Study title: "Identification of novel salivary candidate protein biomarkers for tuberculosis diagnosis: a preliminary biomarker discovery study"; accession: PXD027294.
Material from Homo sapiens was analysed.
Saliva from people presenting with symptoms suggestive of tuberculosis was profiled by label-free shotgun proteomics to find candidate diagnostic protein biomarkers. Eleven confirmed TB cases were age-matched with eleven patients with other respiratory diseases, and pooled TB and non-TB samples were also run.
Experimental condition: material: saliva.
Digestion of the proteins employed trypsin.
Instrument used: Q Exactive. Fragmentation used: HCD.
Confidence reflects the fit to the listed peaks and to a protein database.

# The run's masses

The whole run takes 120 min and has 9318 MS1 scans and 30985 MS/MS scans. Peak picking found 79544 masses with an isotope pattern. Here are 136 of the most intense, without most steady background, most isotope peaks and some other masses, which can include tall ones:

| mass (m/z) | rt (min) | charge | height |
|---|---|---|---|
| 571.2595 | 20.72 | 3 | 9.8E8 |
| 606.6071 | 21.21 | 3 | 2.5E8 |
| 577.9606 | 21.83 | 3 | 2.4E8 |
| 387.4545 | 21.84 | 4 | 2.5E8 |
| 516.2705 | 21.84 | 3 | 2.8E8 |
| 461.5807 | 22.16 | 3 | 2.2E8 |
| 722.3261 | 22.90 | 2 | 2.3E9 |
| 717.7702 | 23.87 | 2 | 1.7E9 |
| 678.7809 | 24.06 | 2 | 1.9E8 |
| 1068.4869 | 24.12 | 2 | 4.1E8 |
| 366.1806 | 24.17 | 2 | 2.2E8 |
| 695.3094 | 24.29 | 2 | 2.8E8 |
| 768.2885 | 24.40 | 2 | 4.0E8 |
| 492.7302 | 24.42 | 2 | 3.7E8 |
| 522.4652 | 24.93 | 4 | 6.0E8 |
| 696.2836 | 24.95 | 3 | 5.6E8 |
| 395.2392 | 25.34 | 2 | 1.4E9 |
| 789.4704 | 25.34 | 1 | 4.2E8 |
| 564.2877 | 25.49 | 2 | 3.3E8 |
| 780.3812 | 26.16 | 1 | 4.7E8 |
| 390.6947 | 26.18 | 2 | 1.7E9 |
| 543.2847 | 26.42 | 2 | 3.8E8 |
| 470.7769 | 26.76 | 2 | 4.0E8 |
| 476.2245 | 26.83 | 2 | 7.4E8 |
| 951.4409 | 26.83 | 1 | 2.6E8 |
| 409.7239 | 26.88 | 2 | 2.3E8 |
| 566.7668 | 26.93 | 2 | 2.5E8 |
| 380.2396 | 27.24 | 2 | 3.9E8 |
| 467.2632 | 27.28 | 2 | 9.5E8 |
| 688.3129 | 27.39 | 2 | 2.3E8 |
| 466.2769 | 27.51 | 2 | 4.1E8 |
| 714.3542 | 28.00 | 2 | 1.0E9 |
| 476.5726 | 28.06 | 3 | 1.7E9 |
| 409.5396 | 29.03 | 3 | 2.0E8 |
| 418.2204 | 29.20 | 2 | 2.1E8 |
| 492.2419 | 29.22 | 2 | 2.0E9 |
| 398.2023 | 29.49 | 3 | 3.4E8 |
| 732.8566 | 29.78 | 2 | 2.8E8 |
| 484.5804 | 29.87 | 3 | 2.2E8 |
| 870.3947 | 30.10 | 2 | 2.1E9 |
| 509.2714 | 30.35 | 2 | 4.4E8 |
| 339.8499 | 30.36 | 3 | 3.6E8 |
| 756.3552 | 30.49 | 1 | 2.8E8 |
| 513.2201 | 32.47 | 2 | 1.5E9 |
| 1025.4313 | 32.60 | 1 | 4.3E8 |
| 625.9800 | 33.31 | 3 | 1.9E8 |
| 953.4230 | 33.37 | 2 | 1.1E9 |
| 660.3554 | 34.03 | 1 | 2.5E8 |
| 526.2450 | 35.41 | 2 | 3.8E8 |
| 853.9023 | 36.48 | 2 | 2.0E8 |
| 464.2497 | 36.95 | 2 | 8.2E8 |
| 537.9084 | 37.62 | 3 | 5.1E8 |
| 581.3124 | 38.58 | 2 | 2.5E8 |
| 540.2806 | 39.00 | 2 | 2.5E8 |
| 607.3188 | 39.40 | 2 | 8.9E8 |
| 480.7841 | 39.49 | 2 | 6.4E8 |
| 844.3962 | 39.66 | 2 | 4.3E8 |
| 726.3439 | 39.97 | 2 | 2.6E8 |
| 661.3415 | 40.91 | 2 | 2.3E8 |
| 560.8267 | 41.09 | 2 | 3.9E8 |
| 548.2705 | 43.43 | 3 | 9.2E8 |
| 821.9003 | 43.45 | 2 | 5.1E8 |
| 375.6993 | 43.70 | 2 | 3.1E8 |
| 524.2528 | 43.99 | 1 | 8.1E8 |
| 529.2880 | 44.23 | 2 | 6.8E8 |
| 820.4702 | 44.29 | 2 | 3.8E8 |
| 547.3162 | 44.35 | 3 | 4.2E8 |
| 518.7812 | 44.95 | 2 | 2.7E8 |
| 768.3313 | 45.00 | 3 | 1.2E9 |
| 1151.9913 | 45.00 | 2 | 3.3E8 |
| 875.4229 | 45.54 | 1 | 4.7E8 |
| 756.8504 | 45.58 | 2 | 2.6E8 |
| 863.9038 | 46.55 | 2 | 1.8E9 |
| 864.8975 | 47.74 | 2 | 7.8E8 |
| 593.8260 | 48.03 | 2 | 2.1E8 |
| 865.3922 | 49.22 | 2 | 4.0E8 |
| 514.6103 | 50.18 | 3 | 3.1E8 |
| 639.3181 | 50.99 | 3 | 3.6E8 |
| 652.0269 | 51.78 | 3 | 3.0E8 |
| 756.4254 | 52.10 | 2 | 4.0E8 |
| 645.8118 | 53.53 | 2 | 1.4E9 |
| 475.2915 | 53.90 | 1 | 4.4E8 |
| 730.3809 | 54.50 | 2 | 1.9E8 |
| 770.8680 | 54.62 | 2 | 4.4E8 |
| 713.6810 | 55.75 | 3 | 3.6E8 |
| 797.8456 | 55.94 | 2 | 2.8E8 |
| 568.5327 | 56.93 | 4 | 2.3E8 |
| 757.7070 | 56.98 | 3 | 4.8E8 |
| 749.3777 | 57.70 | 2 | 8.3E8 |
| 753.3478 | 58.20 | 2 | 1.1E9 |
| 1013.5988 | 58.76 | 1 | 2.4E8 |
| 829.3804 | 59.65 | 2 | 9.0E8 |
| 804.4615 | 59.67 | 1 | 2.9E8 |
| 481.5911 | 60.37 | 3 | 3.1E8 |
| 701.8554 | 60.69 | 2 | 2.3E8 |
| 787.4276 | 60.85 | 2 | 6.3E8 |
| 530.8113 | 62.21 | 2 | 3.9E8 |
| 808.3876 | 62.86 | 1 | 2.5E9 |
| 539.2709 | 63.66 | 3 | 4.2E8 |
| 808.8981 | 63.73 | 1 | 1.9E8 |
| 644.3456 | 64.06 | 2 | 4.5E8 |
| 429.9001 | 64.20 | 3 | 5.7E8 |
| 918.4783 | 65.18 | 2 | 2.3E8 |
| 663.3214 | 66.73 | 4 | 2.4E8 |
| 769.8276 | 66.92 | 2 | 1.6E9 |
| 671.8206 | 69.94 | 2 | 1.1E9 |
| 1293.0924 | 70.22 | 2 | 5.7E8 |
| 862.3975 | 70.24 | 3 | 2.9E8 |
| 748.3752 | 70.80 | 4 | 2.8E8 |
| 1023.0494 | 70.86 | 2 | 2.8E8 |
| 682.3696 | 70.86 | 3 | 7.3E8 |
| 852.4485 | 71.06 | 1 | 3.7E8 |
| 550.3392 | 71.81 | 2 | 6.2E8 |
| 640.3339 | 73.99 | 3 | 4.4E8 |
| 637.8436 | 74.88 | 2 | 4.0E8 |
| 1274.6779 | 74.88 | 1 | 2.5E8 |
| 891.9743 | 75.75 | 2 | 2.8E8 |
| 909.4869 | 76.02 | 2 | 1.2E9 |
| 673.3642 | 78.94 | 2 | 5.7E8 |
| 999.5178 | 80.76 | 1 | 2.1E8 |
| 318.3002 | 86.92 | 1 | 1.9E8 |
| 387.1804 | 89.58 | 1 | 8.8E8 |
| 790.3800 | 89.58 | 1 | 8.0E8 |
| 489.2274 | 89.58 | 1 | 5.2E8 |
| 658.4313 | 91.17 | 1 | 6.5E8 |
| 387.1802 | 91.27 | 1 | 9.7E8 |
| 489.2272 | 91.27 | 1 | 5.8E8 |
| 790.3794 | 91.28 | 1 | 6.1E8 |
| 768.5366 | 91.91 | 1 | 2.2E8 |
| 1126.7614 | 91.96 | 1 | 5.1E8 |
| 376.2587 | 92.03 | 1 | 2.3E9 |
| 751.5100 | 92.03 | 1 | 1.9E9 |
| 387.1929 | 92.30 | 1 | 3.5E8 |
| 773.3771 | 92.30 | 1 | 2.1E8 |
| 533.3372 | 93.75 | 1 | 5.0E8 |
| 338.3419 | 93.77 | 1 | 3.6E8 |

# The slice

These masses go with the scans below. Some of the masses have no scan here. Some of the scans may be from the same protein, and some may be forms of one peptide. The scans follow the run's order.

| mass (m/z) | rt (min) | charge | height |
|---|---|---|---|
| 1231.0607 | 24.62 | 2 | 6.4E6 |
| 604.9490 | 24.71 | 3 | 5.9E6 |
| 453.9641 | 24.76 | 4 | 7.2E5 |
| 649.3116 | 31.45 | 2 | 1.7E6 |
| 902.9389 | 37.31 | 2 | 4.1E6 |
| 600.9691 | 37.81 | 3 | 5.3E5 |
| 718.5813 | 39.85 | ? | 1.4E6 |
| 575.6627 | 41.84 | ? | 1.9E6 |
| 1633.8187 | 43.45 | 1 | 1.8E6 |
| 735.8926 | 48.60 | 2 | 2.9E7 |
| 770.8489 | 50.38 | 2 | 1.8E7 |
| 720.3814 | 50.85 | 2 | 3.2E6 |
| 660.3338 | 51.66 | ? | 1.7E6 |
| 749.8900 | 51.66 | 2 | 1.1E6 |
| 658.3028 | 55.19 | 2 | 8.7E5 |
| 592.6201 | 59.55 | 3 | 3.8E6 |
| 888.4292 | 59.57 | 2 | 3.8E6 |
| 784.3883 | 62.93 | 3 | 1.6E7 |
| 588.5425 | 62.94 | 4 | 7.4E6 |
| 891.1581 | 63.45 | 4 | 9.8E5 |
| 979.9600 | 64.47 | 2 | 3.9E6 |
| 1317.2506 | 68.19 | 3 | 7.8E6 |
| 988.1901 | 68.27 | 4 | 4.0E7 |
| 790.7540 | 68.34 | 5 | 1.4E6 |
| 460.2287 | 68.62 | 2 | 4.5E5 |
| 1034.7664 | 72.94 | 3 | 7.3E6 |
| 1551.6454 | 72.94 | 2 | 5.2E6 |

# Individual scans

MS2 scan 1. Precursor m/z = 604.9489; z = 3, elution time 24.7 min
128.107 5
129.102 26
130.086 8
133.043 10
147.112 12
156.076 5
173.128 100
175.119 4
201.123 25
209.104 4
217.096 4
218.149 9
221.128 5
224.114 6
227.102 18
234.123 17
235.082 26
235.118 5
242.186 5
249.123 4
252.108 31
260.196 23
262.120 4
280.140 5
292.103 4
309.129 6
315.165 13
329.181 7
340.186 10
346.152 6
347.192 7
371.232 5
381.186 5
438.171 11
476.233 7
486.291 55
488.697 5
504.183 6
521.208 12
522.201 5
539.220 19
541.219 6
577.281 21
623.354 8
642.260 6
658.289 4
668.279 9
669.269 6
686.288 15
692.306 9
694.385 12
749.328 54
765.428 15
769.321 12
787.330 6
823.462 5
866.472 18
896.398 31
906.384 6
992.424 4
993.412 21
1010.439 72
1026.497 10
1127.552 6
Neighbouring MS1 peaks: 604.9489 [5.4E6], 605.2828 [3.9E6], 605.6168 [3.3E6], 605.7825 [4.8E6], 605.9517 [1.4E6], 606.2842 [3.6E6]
Ions assigned:
* 147.112 = y1 +K
* 260.196 = y2 +L
* 486.291 = y4 +PE
* 623.354 = y5 +H
* 694.385 = y6 +A
* 765.428 = y7 +A
* 866.472 = y8 +T
* 1026.497 = y9 +C(+57.02)
* 1127.552 = y10 +T
* 252.108 = b2 +NH
* 309.129 = b3 +G
* 438.171 = b4 +E
* 539.220 = b5 +T
* 686.288 = b6 +F
* 787.330 = b7 +T
* 129.102 = y1-H2O
* 130.086 = y1-NH3
* 242.186 = y2-H2O
* 371.232 = y3-H2O
* 235.082 = b2-NH3
* 292.103 = b3-NH3
* 521.208 = b5-H2O
* 668.279 = b6-H2O
* 769.321 = b7-H2O
* 224.114 = a2
* 658.289 = a6
* 280.140 = int(AAH)
* 340.186 = int(PEL)
* 381.186 = int(TAAH)
* 133.043 = imm(C(cam))
Candidate: NHGETFTC(+57.02)TAAHPELK
Confidence in the match: 0.99

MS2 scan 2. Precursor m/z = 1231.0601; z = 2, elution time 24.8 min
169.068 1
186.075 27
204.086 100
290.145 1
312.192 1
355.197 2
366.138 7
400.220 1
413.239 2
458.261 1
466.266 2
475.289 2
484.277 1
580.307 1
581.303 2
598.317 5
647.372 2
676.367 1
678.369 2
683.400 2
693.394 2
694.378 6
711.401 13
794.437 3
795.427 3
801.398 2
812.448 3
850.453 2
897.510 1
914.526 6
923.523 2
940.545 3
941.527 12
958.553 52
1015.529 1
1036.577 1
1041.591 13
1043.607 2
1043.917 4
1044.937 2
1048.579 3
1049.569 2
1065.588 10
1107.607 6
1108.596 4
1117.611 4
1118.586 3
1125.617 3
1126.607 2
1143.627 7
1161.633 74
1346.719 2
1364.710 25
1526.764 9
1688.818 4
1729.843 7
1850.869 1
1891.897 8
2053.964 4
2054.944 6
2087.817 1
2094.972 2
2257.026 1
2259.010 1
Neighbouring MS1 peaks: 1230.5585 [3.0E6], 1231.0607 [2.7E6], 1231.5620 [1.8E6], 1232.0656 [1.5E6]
Ions assigned:
* 475.289 = y4
* 647.372 = y6 +TA
* 312.192 = b3 +TPL
* 413.239 = b4 +T
* 484.277 = b5 +A
* 598.317 = b6 +N
* 711.401 = b7 +I
* 812.448 = b8 +T
* 458.261 = y4-NH3
* 466.266 = b5-H2O
* 580.307 = b6-H2O
* 693.394 = b7-H2O
* 694.378 = b7-NH3
* 794.437 = b8-H2O
* 795.427 = b8-NH3
* 186.075 = ox HexNAc-H2O
* 204.086 = ox HexNAc
* 366.138 = ox HexHexNAc
* 958.553 = Y0
* 1161.633 = Y1
* 1364.710 = Y2
* 1526.764 = Y3
* 1688.818 = Y4
* 1850.869 = Y5
* 400.220 = int(LTAN)
Candidate: TPLTAN(+1501.56)ITK with an M+1 precursor
Confidence in the match: 0.90

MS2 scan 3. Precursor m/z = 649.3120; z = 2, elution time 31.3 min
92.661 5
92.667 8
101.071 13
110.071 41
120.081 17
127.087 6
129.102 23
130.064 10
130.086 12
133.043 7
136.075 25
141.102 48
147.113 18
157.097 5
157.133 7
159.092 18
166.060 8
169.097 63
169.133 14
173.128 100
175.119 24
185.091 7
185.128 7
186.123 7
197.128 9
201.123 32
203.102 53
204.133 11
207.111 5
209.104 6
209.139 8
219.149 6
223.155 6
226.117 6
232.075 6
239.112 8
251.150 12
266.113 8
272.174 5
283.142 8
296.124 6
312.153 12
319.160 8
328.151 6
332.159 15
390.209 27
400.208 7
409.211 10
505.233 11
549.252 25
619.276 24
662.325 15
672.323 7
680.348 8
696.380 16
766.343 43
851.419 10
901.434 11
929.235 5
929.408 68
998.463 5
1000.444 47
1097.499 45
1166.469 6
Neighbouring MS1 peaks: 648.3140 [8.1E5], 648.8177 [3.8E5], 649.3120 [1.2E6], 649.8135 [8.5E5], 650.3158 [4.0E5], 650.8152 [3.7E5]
Ions assigned:
* 175.119 = y1 +R
* 390.209 = y3 +SQ
* 505.233 = y4 +D
* 619.276 = y5 +N
* 766.343 = y6 +F
* 929.408 = y7 +Y
* 1000.444 = y8 +A
* 1097.499 = y9 +P
* 549.252 = y9 2+
* 201.123 = b2 +TV
* 173.128 = a2
* 141.102 = int(PA-CO)
* 169.097 = int(PA)
* 169.133 = int(VP-CO)
* 197.128 = int(VP)
* 332.159 = int(PAY)
* 101.071 = imm(Q)
* 120.081 = imm(F)
* 136.075 = imm(Y)
Candidate: TVPAYFNDSQR
Confidence in the match: 0.99

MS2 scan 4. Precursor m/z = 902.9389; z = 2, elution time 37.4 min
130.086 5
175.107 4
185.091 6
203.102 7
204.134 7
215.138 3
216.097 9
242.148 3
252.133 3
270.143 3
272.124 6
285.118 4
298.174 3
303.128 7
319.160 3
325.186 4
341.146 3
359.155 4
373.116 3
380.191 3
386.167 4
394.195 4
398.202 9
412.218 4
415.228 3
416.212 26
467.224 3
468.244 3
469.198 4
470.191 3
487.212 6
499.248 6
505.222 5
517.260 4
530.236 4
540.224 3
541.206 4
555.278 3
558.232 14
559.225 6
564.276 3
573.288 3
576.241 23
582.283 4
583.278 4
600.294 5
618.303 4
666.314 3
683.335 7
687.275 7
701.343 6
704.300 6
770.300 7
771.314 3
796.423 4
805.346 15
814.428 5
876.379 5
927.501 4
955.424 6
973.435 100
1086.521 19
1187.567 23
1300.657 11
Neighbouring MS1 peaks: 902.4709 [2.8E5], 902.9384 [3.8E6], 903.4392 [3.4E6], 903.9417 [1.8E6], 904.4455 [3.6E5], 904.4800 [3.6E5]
Ions assigned:
* 204.134 = y2 +GK
* 319.160 = y3 +D
* 416.212 = y4 +P
* 576.241 = y5 +C(+57.02)
* 704.300 = y6 +Q
* 805.346 = y7 +T
* 876.379 = y8 +A
* 973.435 = y9 +P
* 1086.521 = y10 +L
* 1187.567 = y11 +T
* 1300.657 = y12 +L
* 203.102 = b2 +TT
* 505.222 = b5 +SSQ
* 618.303 = b6 +L
* 130.086 = y1-NH3
* 398.202 = y4-H2O
* 558.232 = y5-H2O
* 687.275 = y6-NH3
* 955.424 = y9-H2O
* 185.091 = b2-H2O
* 272.124 = b3-H2O
* 359.155 = b4-H2O
* 487.212 = b5-H2O
* 600.294 = b6-H2O
* 701.343 = b7-H2O
* 814.428 = b8-H2O
* 175.107 = a2
* 215.138 = int(LT)
* 216.097 = int(SQ)
* 242.148 = int(QL)
* 252.133 = int(PAT-H2O)
* 270.143 = int(PAT)
* 285.118 = int(SSQ-H2O)
* 303.128 = int(SSQ)
* 373.116 = int(C(+57.02)PD)
Candidate: TTSSQLTLPATQC(+57.02)PDGK
Confidence in the match: 0.99

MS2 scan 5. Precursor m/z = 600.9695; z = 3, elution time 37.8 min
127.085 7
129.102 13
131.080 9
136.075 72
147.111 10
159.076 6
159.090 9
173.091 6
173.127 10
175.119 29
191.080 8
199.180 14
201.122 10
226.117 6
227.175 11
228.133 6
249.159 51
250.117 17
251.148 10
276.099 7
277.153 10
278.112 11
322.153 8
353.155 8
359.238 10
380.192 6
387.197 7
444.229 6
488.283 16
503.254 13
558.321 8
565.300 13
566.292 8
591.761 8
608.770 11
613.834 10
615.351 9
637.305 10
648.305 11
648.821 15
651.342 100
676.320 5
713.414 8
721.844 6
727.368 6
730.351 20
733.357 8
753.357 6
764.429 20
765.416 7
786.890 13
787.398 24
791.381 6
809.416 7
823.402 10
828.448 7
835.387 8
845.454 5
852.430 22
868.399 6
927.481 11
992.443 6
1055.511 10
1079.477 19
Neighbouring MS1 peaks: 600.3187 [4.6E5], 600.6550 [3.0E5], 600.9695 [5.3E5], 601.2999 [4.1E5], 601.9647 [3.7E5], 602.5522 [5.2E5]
Ions assigned:
* 175.119 = y1 +R
* 503.254 = y4 +QAE
* 733.357 = y6 +MV
* 992.443 = y9 +GSD
* 1079.477 = y10 +S
* 608.770 = y11 2+ +H
* 159.076 = b2 +SA
* 131.080 = a2
Candidate: SATVILHSGSDMVQAER
Confidence in the match: 0.90

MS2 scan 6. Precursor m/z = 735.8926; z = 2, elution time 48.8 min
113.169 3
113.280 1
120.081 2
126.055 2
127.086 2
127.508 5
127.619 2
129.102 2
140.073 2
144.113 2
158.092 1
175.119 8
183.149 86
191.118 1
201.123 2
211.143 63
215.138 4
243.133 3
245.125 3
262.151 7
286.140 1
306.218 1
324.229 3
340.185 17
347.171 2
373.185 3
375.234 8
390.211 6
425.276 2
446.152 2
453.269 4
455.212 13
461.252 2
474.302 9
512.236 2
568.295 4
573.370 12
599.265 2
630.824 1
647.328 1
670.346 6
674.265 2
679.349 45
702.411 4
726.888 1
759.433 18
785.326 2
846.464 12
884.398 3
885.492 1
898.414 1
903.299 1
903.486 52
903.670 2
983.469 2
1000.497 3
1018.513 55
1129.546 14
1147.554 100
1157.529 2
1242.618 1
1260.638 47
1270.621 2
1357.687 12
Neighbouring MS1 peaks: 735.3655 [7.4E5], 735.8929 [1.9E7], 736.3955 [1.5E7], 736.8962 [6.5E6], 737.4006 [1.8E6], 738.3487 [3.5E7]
Ions assigned:
* 175.119 = y1 +R
* 262.151 = y2 +S
* 375.234 = y3 +L
* 474.302 = y4 +V
* 573.370 = y5 +V
* 702.411 = y6 +E
* 759.433 = y7 +G
* 846.464 = y8 +S
* 903.486 = y9 +G
* 1018.513 = y10 +D
* 1147.554 = y11 +E
* 1260.638 = y12 +I
* 630.824 = y12 2+
* 1357.687 = y13 +P
* 679.349 = y13 2+
* 211.143 = b2 +IP
* 324.229 = b3 +I
* 453.269 = b4 +E
* 568.295 = b5 +D
* 898.414 = b9
* 158.092 = y1-NH3
* 245.125 = y2-NH3
* 1000.497 = y10-H2O
* 1129.546 = y11-H2O
* 1242.618 = y12-H2O
* 670.346 = y13-H2O 2+
* 306.218 = b3-H2O
* 183.149 = a2
* 425.276 = a4
* 726.888 = p-H2O 2+
* 201.123 = int(LS)
* 215.138 = int(IE-CO)
* 243.133 = int(IE)
* 286.140 = int(GEV)
* 340.185 = int(PIE)
* 455.212 = int(PIED)
* 512.236 = int(PIEDG)
* 599.265 = int(PIEDGS)
Candidate: IPIEDGSGEVVLSR
Confidence in the match: 0.99

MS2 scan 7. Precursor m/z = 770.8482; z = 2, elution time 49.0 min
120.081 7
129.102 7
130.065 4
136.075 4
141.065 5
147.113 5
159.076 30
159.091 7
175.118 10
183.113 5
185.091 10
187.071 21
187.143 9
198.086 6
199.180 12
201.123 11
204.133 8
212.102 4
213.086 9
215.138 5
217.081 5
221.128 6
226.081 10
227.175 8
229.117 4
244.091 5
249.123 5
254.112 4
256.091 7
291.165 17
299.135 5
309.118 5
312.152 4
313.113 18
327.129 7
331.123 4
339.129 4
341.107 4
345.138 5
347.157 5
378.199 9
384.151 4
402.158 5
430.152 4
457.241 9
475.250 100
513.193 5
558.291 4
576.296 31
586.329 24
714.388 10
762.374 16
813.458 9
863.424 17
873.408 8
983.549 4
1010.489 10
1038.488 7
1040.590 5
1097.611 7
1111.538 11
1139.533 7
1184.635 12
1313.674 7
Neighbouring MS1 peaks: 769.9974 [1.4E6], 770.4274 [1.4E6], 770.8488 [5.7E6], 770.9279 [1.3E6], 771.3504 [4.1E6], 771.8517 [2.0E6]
Ions assigned:
* 147.113 = y1 +K
* 204.133 = y2 +G
* 291.165 = y3 +S
* 378.199 = y4 +S
* 475.250 = y5 +P
* 576.296 = y6 +T
* 762.374 = y7 +W
* 863.424 = y8 +T
* 1010.489 = y9 +F
* 1139.533 = y10 +T(+27.99)
* 187.071 = b2 +DA
* 331.123 = b4 +SG
* 402.158 = b5 +A
* 129.102 = y1-H2O
* 457.241 = y5-H2O
* 558.291 = y6-H2O
* 256.091 = b3-H2O
* 313.113 = b4-H2O
* 384.151 = b5-H2O
* 513.193 = b6-H2O
* 159.076 = a2
* 185.091 = int(PS)
* 221.128 = int(FT-CO)
* 249.123 = int(FT)
* 345.138 = int(SGAT(+27.99))
* 120.081 = imm(F)
* 159.091 = imm(W)
Candidate: DASGAT(+27.99)FTWTPSSGK
Confidence in the match: 0.90

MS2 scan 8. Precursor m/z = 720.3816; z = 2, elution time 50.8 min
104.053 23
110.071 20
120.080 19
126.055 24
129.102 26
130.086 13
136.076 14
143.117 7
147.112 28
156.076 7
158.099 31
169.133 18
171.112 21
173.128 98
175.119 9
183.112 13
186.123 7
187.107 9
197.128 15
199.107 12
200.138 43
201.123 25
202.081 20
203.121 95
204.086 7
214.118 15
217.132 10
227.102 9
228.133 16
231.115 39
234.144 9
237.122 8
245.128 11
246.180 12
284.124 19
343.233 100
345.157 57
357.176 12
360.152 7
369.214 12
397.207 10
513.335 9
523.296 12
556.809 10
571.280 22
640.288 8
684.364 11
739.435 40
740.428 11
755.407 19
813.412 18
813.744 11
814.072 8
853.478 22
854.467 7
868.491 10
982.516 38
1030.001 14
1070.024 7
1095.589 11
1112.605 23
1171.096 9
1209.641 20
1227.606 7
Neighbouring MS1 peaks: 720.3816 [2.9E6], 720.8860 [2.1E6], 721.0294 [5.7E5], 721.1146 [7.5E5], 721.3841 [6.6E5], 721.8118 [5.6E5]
Ions assigned:
* 147.112 = y1 +K
* 246.180 = y2 +V
* 343.233 = y3 +P
* 513.335 = y5 +GI
* 739.435 = y7 +PE
* 853.478 = y8 +N
* 982.516 = y9 +E
* 1095.589 = y10 +I
* 1209.641 = y11 +N
* 231.115 = b2 +MV
* 345.157 = b3 +N
* 129.102 = y1-H2O
* 130.086 = y1-NH3
* 203.121 = a2
* 284.124 = int(PEG)
* 357.176 = int(NIE)
* 397.207 = int(PEGI)
* 104.053 = imm(M)
Candidate: MVNIENPEGIPVK
Confidence in the match: 0.99

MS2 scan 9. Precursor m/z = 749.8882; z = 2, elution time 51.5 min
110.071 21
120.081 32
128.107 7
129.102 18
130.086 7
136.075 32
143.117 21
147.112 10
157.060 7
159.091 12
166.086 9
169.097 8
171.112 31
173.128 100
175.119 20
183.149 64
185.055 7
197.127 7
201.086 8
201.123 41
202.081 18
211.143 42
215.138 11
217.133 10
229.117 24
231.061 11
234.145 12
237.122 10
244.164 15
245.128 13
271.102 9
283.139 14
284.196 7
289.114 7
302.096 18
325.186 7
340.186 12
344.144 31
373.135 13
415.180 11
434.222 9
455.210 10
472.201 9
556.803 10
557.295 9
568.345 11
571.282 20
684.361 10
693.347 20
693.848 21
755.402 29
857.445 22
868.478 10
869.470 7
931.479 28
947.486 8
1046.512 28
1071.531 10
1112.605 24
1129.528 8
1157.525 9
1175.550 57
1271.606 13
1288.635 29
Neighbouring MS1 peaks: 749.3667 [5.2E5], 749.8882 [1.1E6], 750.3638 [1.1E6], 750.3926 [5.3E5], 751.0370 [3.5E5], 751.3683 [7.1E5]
Ions assigned:
* 175.119 = y1 +R
* 931.479 = y9
* 1046.512 = y10 +D
* 1175.550 = y11 +E
* 1288.635 = y12 +I
* 693.347 = y13 2+ +P
* 211.143 = b2 +IP
* 1271.606 = y12-NH3
* 183.149 = a2
* 302.096 = int(EDG)
* 340.186 = int(PIE)
* 415.180 = int(IEDG)
* 455.210 = int(PIED)
* 693.848 = y13 2+ isotope
Candidate: IPIEDGS(+27.99)GEVVLSR
Confidence in the match: 0.20
Runners-up: IPIEDGSGEVVLS(+27.99)R - 0.15
The doubt is over which residue is modified.

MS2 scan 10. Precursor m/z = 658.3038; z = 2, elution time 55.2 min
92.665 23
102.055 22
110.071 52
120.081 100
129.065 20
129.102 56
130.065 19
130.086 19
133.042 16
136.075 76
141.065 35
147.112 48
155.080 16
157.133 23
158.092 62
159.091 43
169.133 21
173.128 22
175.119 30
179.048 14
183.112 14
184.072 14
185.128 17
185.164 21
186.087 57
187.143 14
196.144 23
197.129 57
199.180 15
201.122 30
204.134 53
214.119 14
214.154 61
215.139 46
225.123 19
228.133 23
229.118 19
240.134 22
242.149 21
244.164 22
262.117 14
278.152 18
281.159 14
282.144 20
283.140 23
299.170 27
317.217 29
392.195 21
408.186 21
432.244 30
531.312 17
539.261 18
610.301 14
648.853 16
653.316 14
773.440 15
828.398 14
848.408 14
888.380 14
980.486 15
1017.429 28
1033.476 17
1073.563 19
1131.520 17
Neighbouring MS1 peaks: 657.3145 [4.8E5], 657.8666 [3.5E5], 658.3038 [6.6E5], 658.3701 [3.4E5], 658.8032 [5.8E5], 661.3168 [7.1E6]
Ions assigned:
* 147.112 = y1 +K
* 278.152 = y2 +M
* 392.195 = y3 +N
* 539.261 = y4 +F
* 610.301 = y5 +A
* 888.380 = y7 +S(+27.99)Y
* 1017.429 = y8 +E
* 186.087 = b2 +NA
* 299.170 = b3 +L
* 129.102 = y1-H2O
* 130.086 = y1-NH3
* 281.159 = b3-H2O
* 282.144 = b3-NH3
* 158.092 = a2
* 102.055 = imm(E)
* 120.081 = imm(F)
* 136.075 = imm(Y)
Candidate: NALES(+27.99)YAFNMK
Confidence in the match: 0.90

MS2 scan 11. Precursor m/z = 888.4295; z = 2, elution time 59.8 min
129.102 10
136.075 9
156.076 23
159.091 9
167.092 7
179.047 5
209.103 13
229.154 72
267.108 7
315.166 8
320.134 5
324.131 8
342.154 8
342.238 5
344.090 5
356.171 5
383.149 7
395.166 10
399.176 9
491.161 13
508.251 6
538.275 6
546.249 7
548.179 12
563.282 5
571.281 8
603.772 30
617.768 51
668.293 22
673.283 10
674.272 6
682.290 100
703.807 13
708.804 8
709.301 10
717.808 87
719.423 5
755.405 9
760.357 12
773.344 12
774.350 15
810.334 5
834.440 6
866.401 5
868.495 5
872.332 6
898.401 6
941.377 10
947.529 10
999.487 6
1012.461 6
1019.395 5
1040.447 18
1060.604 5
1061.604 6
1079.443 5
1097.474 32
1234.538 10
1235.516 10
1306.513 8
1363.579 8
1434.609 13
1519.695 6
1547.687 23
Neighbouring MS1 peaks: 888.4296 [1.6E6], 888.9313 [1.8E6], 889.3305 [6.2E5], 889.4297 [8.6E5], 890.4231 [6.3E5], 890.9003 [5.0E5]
Ions assigned:
* 229.154 = y2 +PL
* 342.238 = y3 +L
* 315.166 = b3 +KGE
* 563.282 = b5 +TF
* 810.334 = b7 +SC(+57.02)
* 941.377 = b8 +M
* 1040.447 = b9 +V
* 1097.474 = b10 +G
* 1234.538 = b11 +H
* 617.768 = b11 2+
* 1363.579 = b12 +E
* 682.290 = b12 2+
* 1434.609 = b13 +A
* 717.808 = b13 2+
* 1547.687 = b14 +L
* 774.350 = b14 2+
* 546.249 = b5-NH3
* 673.283 = b12-H2O 2+
* 708.804 = b13-H2O 2+
* 709.301 = b13-NH3 2+
* 1012.461 = a9
* 1519.695 = a14
* 267.108 = int(HE)
* 324.131 = int(GHE)
* 395.166 = int(GHEA)
Candidate: KGETFSC(+57.02)MVGHEALPL
Confidence in the match: 0.99

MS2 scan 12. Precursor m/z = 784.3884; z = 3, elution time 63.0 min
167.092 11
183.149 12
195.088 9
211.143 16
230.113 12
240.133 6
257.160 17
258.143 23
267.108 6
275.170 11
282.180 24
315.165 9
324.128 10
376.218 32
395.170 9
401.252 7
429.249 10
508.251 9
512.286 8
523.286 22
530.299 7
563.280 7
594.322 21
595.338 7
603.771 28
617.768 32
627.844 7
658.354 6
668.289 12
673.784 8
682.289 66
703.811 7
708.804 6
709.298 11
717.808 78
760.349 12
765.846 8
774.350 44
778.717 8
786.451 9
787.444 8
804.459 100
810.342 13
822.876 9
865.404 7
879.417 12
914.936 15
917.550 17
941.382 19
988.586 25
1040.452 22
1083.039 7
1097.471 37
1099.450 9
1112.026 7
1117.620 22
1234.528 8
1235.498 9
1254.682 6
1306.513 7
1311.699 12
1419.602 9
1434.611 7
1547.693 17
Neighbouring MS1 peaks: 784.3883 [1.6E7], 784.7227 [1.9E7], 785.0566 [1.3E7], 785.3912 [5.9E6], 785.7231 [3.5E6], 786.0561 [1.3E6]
Compared with scan 11, the neutral mass is about 575.30 Da heavier. The peaks in common include that scan's b10, b11, b11 2+, b12 2+, b13, b13 2+, b14 and b14 2+. Moved by the same mass: scan 11's y2 to 804.459 (y7 here), y3 to 917.550 (y8 here).
Ions assigned:
* 275.170 = y2 +QK
* 376.218 = y3 +T
* 523.286 = y4 +F
* 594.322 = y5 +A
* 804.459 = y7 +PL
* 917.550 = y8 +L
* 988.586 = y9 +A
* 1117.620 = y10 +E
* 1254.682 = y11 +H
* 627.844 = y11 2+
* 1311.699 = y12 +G
* 1112.026 = y20 2+
* 315.165 = b3 +KGE
* 563.280 = b5 +TF
* 810.342 = b7 +SC(+57.02)
* 941.382 = b8 +M
* 1040.452 = b9 +V
* 1097.471 = b10 +G
* 1234.528 = b11 +H
* 617.768 = b11 2+
* 682.289 = b12 2+ +E
* 1434.611 = b13 +A
* 717.808 = b13 2+
* 1547.693 = b14 +L
* 774.350 = b14 2+
* 822.876 = b15 2+ +P
* 879.417 = b16 2+ +L
* 914.936 = b17 2+ +A
* 257.160 = y2-H2O
* 258.143 = y2-NH3
* 786.451 = y7-H2O
* 708.804 = b13-H2O 2+
* 709.298 = b13-NH3 2+
* 778.717 = p-NH3 3+
* 167.092 = int(GH-CO)
* 183.149 = int(LP-CO)
* 195.088 = int(GH)
* 211.143 = int(LP)
* 230.113 = int(TQ)
* 267.108 = int(HE)
* 282.180 = int(ALP)
* 324.128 = int(GHE)
* 429.249 = int(PLAF)
* 530.299 = int(PLAFT)
* 658.354 = int(PLAFTQ)
Candidate: KGETFSC(+57.02)MVGHEALPLAFTQK
Confidence in the match: 0.99

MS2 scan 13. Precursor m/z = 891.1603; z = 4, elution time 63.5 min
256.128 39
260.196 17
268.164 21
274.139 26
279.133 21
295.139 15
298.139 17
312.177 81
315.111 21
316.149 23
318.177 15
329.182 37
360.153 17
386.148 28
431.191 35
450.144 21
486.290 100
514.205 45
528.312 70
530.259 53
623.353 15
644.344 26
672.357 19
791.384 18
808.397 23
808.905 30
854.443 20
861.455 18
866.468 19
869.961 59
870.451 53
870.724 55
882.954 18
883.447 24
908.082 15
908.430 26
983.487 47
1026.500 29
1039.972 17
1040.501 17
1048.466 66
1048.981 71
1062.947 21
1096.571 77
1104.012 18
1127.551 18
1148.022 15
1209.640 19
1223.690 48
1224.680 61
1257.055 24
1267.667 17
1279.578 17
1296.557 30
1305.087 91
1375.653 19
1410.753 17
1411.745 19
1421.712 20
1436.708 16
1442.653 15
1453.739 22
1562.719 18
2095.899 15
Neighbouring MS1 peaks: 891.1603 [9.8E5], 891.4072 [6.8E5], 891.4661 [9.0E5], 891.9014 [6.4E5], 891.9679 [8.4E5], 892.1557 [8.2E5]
Compared with scan 1, this peptide measures about 1748.79 Da heavier. The peaks in common include that scan's y2, y4, y5, y8, y9 and y10.
Ions assigned:
* 260.196 = y2 +LK
* 486.290 = y4 +PE
* 623.353 = y5 +H
* 312.177 = y5 2+
* 866.468 = y8 +TAA
* 1026.500 = y9 +C(+57.02)
* 1127.551 = y10 +T
* 1375.653 = y12 +TF
* 1048.466 = y18 2+
* 1148.022 = y20 2+ +AQ
* 1305.087 = y23 2+ +PGC(+57.02)
* 908.082 = y24 3+ +L
* 1039.972 = y18-NH3 2+
* 1104.012 = y19-NH3 2+
* 1296.557 = y23-NH3 2+
* 450.144 = b4-H2O
* 256.128 = int(SVS-H2O)
* 268.164 = int(LPG)
* 274.139 = int(SVS)
* 315.111 = int(PGC(+57.02))
* 386.148 = int(PGC(+57.02)A)
* 514.205 = int(PGC(+57.02)AQ)
Candidate: GC(+57.02)YSVSSVLPGC(+57.02)AQPWNHGETFTC(+57.02)TAAHPELK
Confidence in the match: 0.90

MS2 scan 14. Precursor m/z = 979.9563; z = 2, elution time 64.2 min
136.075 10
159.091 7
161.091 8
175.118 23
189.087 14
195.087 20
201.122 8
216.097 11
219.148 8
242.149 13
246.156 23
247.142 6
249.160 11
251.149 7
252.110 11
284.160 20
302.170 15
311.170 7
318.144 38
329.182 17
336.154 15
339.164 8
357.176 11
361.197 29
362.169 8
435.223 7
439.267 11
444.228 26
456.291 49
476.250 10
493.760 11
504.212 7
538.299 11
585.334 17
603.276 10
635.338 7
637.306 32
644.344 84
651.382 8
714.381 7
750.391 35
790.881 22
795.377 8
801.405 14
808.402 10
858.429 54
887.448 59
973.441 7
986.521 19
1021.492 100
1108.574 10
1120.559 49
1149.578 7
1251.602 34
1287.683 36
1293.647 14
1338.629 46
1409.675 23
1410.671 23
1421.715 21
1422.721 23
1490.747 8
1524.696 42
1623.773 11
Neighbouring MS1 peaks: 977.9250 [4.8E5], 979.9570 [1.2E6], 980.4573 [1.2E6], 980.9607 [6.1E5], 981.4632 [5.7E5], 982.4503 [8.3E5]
Ions assigned:
* 175.118 = y1 +R
* 246.156 = y2 +A
* 456.291 = y4 +PL
* 585.334 = y5 +E
* 714.381 = y6 +E
* 801.405 = y7 +S
* 858.429 = y8 +G
* 1021.492 = y9 +Y
* 1120.559 = y10 +V
* 1251.602 = y11 +M
* 1338.629 = y12 +S
* 1409.675 = y13 +A
* 1524.696 = y14 +D
* 1623.773 = y15 +V
* 189.087 = b2 +TS
* 336.154 = b3 +F
* 435.223 = b4 +V
* 439.267 = y4-NH3
* 318.144 = b3-H2O
* 603.276 = b6-H2O
* 161.091 = a2
* 219.148 = int(FV-CO)
* 247.142 = int(FV)
* 362.169 = int(FVD)
* 136.075 = imm(Y)
* 1410.671 = y13 isotope
Candidate: TSFVDASMVYGSEEPLAR
Confidence in the match: 0.99

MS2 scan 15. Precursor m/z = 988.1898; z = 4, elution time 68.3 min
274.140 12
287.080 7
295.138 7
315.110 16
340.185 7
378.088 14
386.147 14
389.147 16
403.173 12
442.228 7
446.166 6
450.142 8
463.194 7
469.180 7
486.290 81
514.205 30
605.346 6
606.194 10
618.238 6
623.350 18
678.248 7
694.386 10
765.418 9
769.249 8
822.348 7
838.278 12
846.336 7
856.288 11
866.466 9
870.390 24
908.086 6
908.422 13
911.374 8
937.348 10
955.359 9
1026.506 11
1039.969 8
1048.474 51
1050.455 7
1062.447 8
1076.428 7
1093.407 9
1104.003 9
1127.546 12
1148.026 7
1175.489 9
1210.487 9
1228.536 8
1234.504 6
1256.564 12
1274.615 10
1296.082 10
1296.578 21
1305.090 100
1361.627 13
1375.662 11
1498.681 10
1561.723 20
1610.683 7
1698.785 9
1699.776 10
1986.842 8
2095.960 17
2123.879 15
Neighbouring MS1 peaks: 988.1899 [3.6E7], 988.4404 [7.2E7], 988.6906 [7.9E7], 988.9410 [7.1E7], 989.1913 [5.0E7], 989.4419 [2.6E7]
Compared with scan 13, the neutral mass is about 388.12 Da heavier. The peaks in common include scan 13's y8, y9, y10, y12, y18 2+, y20 2+, y23 2+ and y24 3+.
Ions assigned:
* 486.290 = y4
* 623.350 = y5 +H
* 694.386 = y6 +A
* 765.418 = y7 +A
* 866.466 = y8 +T
* 1026.506 = y9 +C(+57.02)
* 1127.546 = y10 +T
* 1274.615 = y11 +F
* 1375.662 = y12 +T
* 1561.723 = y14 +GE
* 1698.785 = y15 +H
* 2095.960 = y18 +PWN
* 1048.474 = y18 2+
* 1148.026 = y20 2+ +AQ
* 1256.564 = y22 2+ +GC(+57.02)
* 1305.090 = y23 2+ +P
* 870.390 = y23 3+
* 1361.627 = y24 2+ +L
* 908.086 = y24 3+
* 389.147 = b3 +DLC(+57.02)
* 446.166 = b4 +G
* 606.194 = b5 +C(+57.02)
* 856.288 = b7 +YS
* 955.359 = b8 +V
* 605.346 = y5-H2O
* 1039.969 = y18-NH3 2+
* 1104.003 = y19-NH3 2+
* 1296.082 = y23-H2O 2+
* 1296.578 = y23-NH3 2+
* 838.278 = b7-H2O
* 937.348 = b8-H2O
* 1210.487 = b11-H2O
* 274.140 = int(SVS)
* 315.110 = int(PGC(+57.02))
* 340.185 = int(PEL)
* 378.088 = int(C(+57.02)GC(+57.02))
* 386.147 = int(PGC(+57.02)A)
* 514.205 = int(PGC(+57.02)AQ)
* 908.422 = y24 3+ isotope
* 1699.776 = y15 isotope
Candidate: DLC(+57.02)GC(+57.02)YSVSSVLPGC(+57.02)AQPWNHGETFTC(+57.02)TAAHPELK
Confidence in the match: 0.99

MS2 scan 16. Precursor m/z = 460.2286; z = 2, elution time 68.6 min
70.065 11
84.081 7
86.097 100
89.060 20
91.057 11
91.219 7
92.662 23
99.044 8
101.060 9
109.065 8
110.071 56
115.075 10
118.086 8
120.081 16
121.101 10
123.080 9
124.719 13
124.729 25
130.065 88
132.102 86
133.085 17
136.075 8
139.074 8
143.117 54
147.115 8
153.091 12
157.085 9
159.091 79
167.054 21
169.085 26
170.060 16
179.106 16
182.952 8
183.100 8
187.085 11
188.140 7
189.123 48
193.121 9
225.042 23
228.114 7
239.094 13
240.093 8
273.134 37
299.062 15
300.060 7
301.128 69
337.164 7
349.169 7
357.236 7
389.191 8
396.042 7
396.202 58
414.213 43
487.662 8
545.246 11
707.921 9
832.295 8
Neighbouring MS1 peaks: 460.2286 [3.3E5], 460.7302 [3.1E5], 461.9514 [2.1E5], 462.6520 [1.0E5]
Ions assigned:
* 132.102 = y1 +L
* 189.123 = y2 +G
* 301.128 = b2 +HY
* 414.213 = b3 +L
* 545.246 = b4 +M
* 396.202 = b3-H2O
* 86.097 = imm(L/I)
* 110.071 = imm(H)
* 136.075 = imm(Y)
* 159.091 = imm(W)
Candidate: HYLMWGL
Confidence in the match: 0.95

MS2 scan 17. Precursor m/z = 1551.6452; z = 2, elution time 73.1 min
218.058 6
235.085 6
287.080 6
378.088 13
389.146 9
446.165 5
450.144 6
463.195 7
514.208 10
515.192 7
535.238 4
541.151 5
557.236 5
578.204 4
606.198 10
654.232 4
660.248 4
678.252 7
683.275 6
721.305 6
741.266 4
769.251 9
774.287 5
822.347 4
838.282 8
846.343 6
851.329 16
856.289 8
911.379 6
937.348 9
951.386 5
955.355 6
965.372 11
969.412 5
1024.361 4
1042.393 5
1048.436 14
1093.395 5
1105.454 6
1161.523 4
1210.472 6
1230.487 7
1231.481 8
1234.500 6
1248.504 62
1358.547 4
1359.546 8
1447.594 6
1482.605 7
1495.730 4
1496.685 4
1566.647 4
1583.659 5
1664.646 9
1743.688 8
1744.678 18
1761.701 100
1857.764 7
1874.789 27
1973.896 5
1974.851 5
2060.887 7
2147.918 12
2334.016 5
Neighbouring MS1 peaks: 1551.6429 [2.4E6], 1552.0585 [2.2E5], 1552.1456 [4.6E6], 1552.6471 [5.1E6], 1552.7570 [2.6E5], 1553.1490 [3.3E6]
Compared with scan 15, this peptide measures about 847.45 Da lighter. The peaks in common include scan 15's b3, b4, b5, b7 and b8. Moved by the same mass: scan 15's y15 to 851.329 (y7 here), y18 to 1248.504 (y10 here).
Ions assigned:
* 851.329 = y7
* 965.372 = y8 +N
* 1248.504 = y10 +PW
* 1447.594 = y12 +AQ
* 1664.646 = y14 +GC(+57.02)
* 1761.701 = y15 +P
* 1874.789 = y16 +L
* 2060.887 = y18 +SV
* 2147.918 = y19 +S
* 2334.016 = y21 +SV
* 389.146 = b3 +DLC(+57.02)
* 446.165 = b4 +G
* 606.198 = b5 +C(+57.02)
* 769.251 = b6 +Y
* 856.289 = b7 +S
* 955.355 = b8 +V
* 1042.393 = b9 +S
* 1230.487 = y10-H2O
* 1231.481 = y10-NH3
* 1358.547 = y11-H2O
* 1359.546 = y11-NH3
* 1743.688 = y15-H2O
* 1744.678 = y15-NH3
* 1857.764 = y16-NH3
* 838.282 = b7-H2O
* 937.348 = b8-H2O
* 1210.472 = b11-H2O
* 578.204 = a5
* 741.266 = a6
* 218.058 = int(C(+57.02)G)
* 378.088 = int(C(+57.02)GC(+57.02))
* 514.208 = int(PGC(+57.02)AQ)
* 535.238 = int(PWNH)
* 541.151 = int(C(+57.02)GC(+57.02)Y)
* 721.305 = int(PWNHGE)
Candidate: DLC(+57.02)GC(+57.02)YSVSSVLPGC(+57.02)AQPWNHGETFTC(+57.02)
Confidence in the match: 0.99

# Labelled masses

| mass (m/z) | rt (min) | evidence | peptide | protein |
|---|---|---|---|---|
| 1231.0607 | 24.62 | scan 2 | TPLTAN(+1501.56)ITK with an M+1 precursor | Immunoglobulin alpha-2 heavy chain (P0DOX2) (or a close relative) |
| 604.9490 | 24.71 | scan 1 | NHGETFTC(+57.02)TAAHPELK | Immunoglobulin alpha-2 heavy chain (P0DOX2) (or a close relative) |
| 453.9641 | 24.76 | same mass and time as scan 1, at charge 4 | NHGETFTC(+57.02)TAAHPELK | Immunoglobulin alpha-2 heavy chain (P0DOX2) (or a close relative) |
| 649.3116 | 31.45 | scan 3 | TVPAYFNDSQR | HSPA1A (or a close relative) |
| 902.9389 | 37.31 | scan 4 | TTSSQLTLPATQC(+57.02)PDGK | Immunoglobulin alpha-2 heavy chain (P0DOX2) (or a close relative) |
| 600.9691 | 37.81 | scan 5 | SATVILHSGSDMVQAER | C3 |
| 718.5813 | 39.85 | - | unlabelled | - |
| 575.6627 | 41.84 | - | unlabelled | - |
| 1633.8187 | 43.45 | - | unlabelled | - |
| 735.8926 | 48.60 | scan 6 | IPIEDGSGEVVLSR | C3 |
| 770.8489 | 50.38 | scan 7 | DASGAT(+27.99)FTWTPSSGK | Immunoglobulin alpha-2 heavy chain (P0DOX2) (or a close relative) |
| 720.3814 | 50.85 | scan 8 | MVNIENPEGIPVK | C3 |
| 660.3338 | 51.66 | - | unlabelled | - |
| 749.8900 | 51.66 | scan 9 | IPIEDGS(+27.99)GEVVLSR (only a guess) | C3, if the peptide is right |
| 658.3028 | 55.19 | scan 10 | NALES(+27.99)YAFNMK | HSPA1A (or a close relative) |
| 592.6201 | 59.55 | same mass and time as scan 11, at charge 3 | KGETFSC(+57.02)MVGHEALPL | Immunoglobulin alpha-2 heavy chain (P0DOX2) (or a close relative) |
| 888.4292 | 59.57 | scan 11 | KGETFSC(+57.02)MVGHEALPL | Immunoglobulin alpha-2 heavy chain (P0DOX2) (or a close relative) |
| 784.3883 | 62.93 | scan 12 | KGETFSC(+57.02)MVGHEALPLAFTQK | Immunoglobulin alpha-2 heavy chain (P0DOX2) (or a close relative) |
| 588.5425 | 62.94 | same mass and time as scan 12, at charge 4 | KGETFSC(+57.02)MVGHEALPLAFTQK | Immunoglobulin alpha-2 heavy chain (P0DOX2) (or a close relative) |
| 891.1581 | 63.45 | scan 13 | GC(+57.02)YSVSSVLPGC(+57.02)AQPWNHGETFTC(+57.02)TAAHPELK | Immunoglobulin alpha-2 heavy chain (P0DOX2) (or a close relative) |
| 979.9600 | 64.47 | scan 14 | TSFVDASMVYGSEEPLAR | MPO |
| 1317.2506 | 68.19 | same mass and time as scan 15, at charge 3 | DLC(+57.02)GC(+57.02)YSVSSVLPGC(+57.02)AQPWNHGETFTC(+57.02)TAAHPELK | Immunoglobulin alpha-2 heavy chain (P0DOX2) (or a close relative) |
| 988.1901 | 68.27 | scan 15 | DLC(+57.02)GC(+57.02)YSVSSVLPGC(+57.02)AQPWNHGETFTC(+57.02)TAAHPELK | Immunoglobulin alpha-2 heavy chain (P0DOX2) (or a close relative) |
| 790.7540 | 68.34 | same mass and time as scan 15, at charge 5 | DLC(+57.02)GC(+57.02)YSVSSVLPGC(+57.02)AQPWNHGETFTC(+57.02)TAAHPELK | Immunoglobulin alpha-2 heavy chain (P0DOX2) (or a close relative) |
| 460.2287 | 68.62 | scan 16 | HYLMWGL | C3 |
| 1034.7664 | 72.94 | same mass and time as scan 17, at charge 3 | DLC(+57.02)GC(+57.02)YSVSSVLPGC(+57.02)AQPWNHGETFTC(+57.02) | Immunoglobulin alpha-2 heavy chain (P0DOX2) (or a close relative) |
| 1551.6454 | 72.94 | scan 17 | DLC(+57.02)GC(+57.02)YSVSSVLPGC(+57.02)AQPWNHGETFTC(+57.02) | Immunoglobulin alpha-2 heavy chain (P0DOX2) (or a close relative) |

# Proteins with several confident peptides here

- Scans 1, 2, 4, 7, 11, 12, 13, 15 and 17: 9 peptides of Immunoglobulin alpha-2 heavy chain (P0DOX2). These scans cover residues 180-196, 256-270, 280-323 and 409-429 of its 455 residues. Each could also come from a close relative.
- Scans 3 and 10: 2 peptides of Heat shock 70 kDa protein 1A (HSPA1A, P0DMV8). These scans cover residues 145-155 and 540-550 of its 641 residues. Each could also come from a close relative.
- Scans 5, 6, 8 and 16: 4 peptides of Complement C3 (C3, P01024). These scans cover residues 164-176, 291-304, 327-343 and 1601-1607 of its 1663 residues. Scan 9 may belong here too.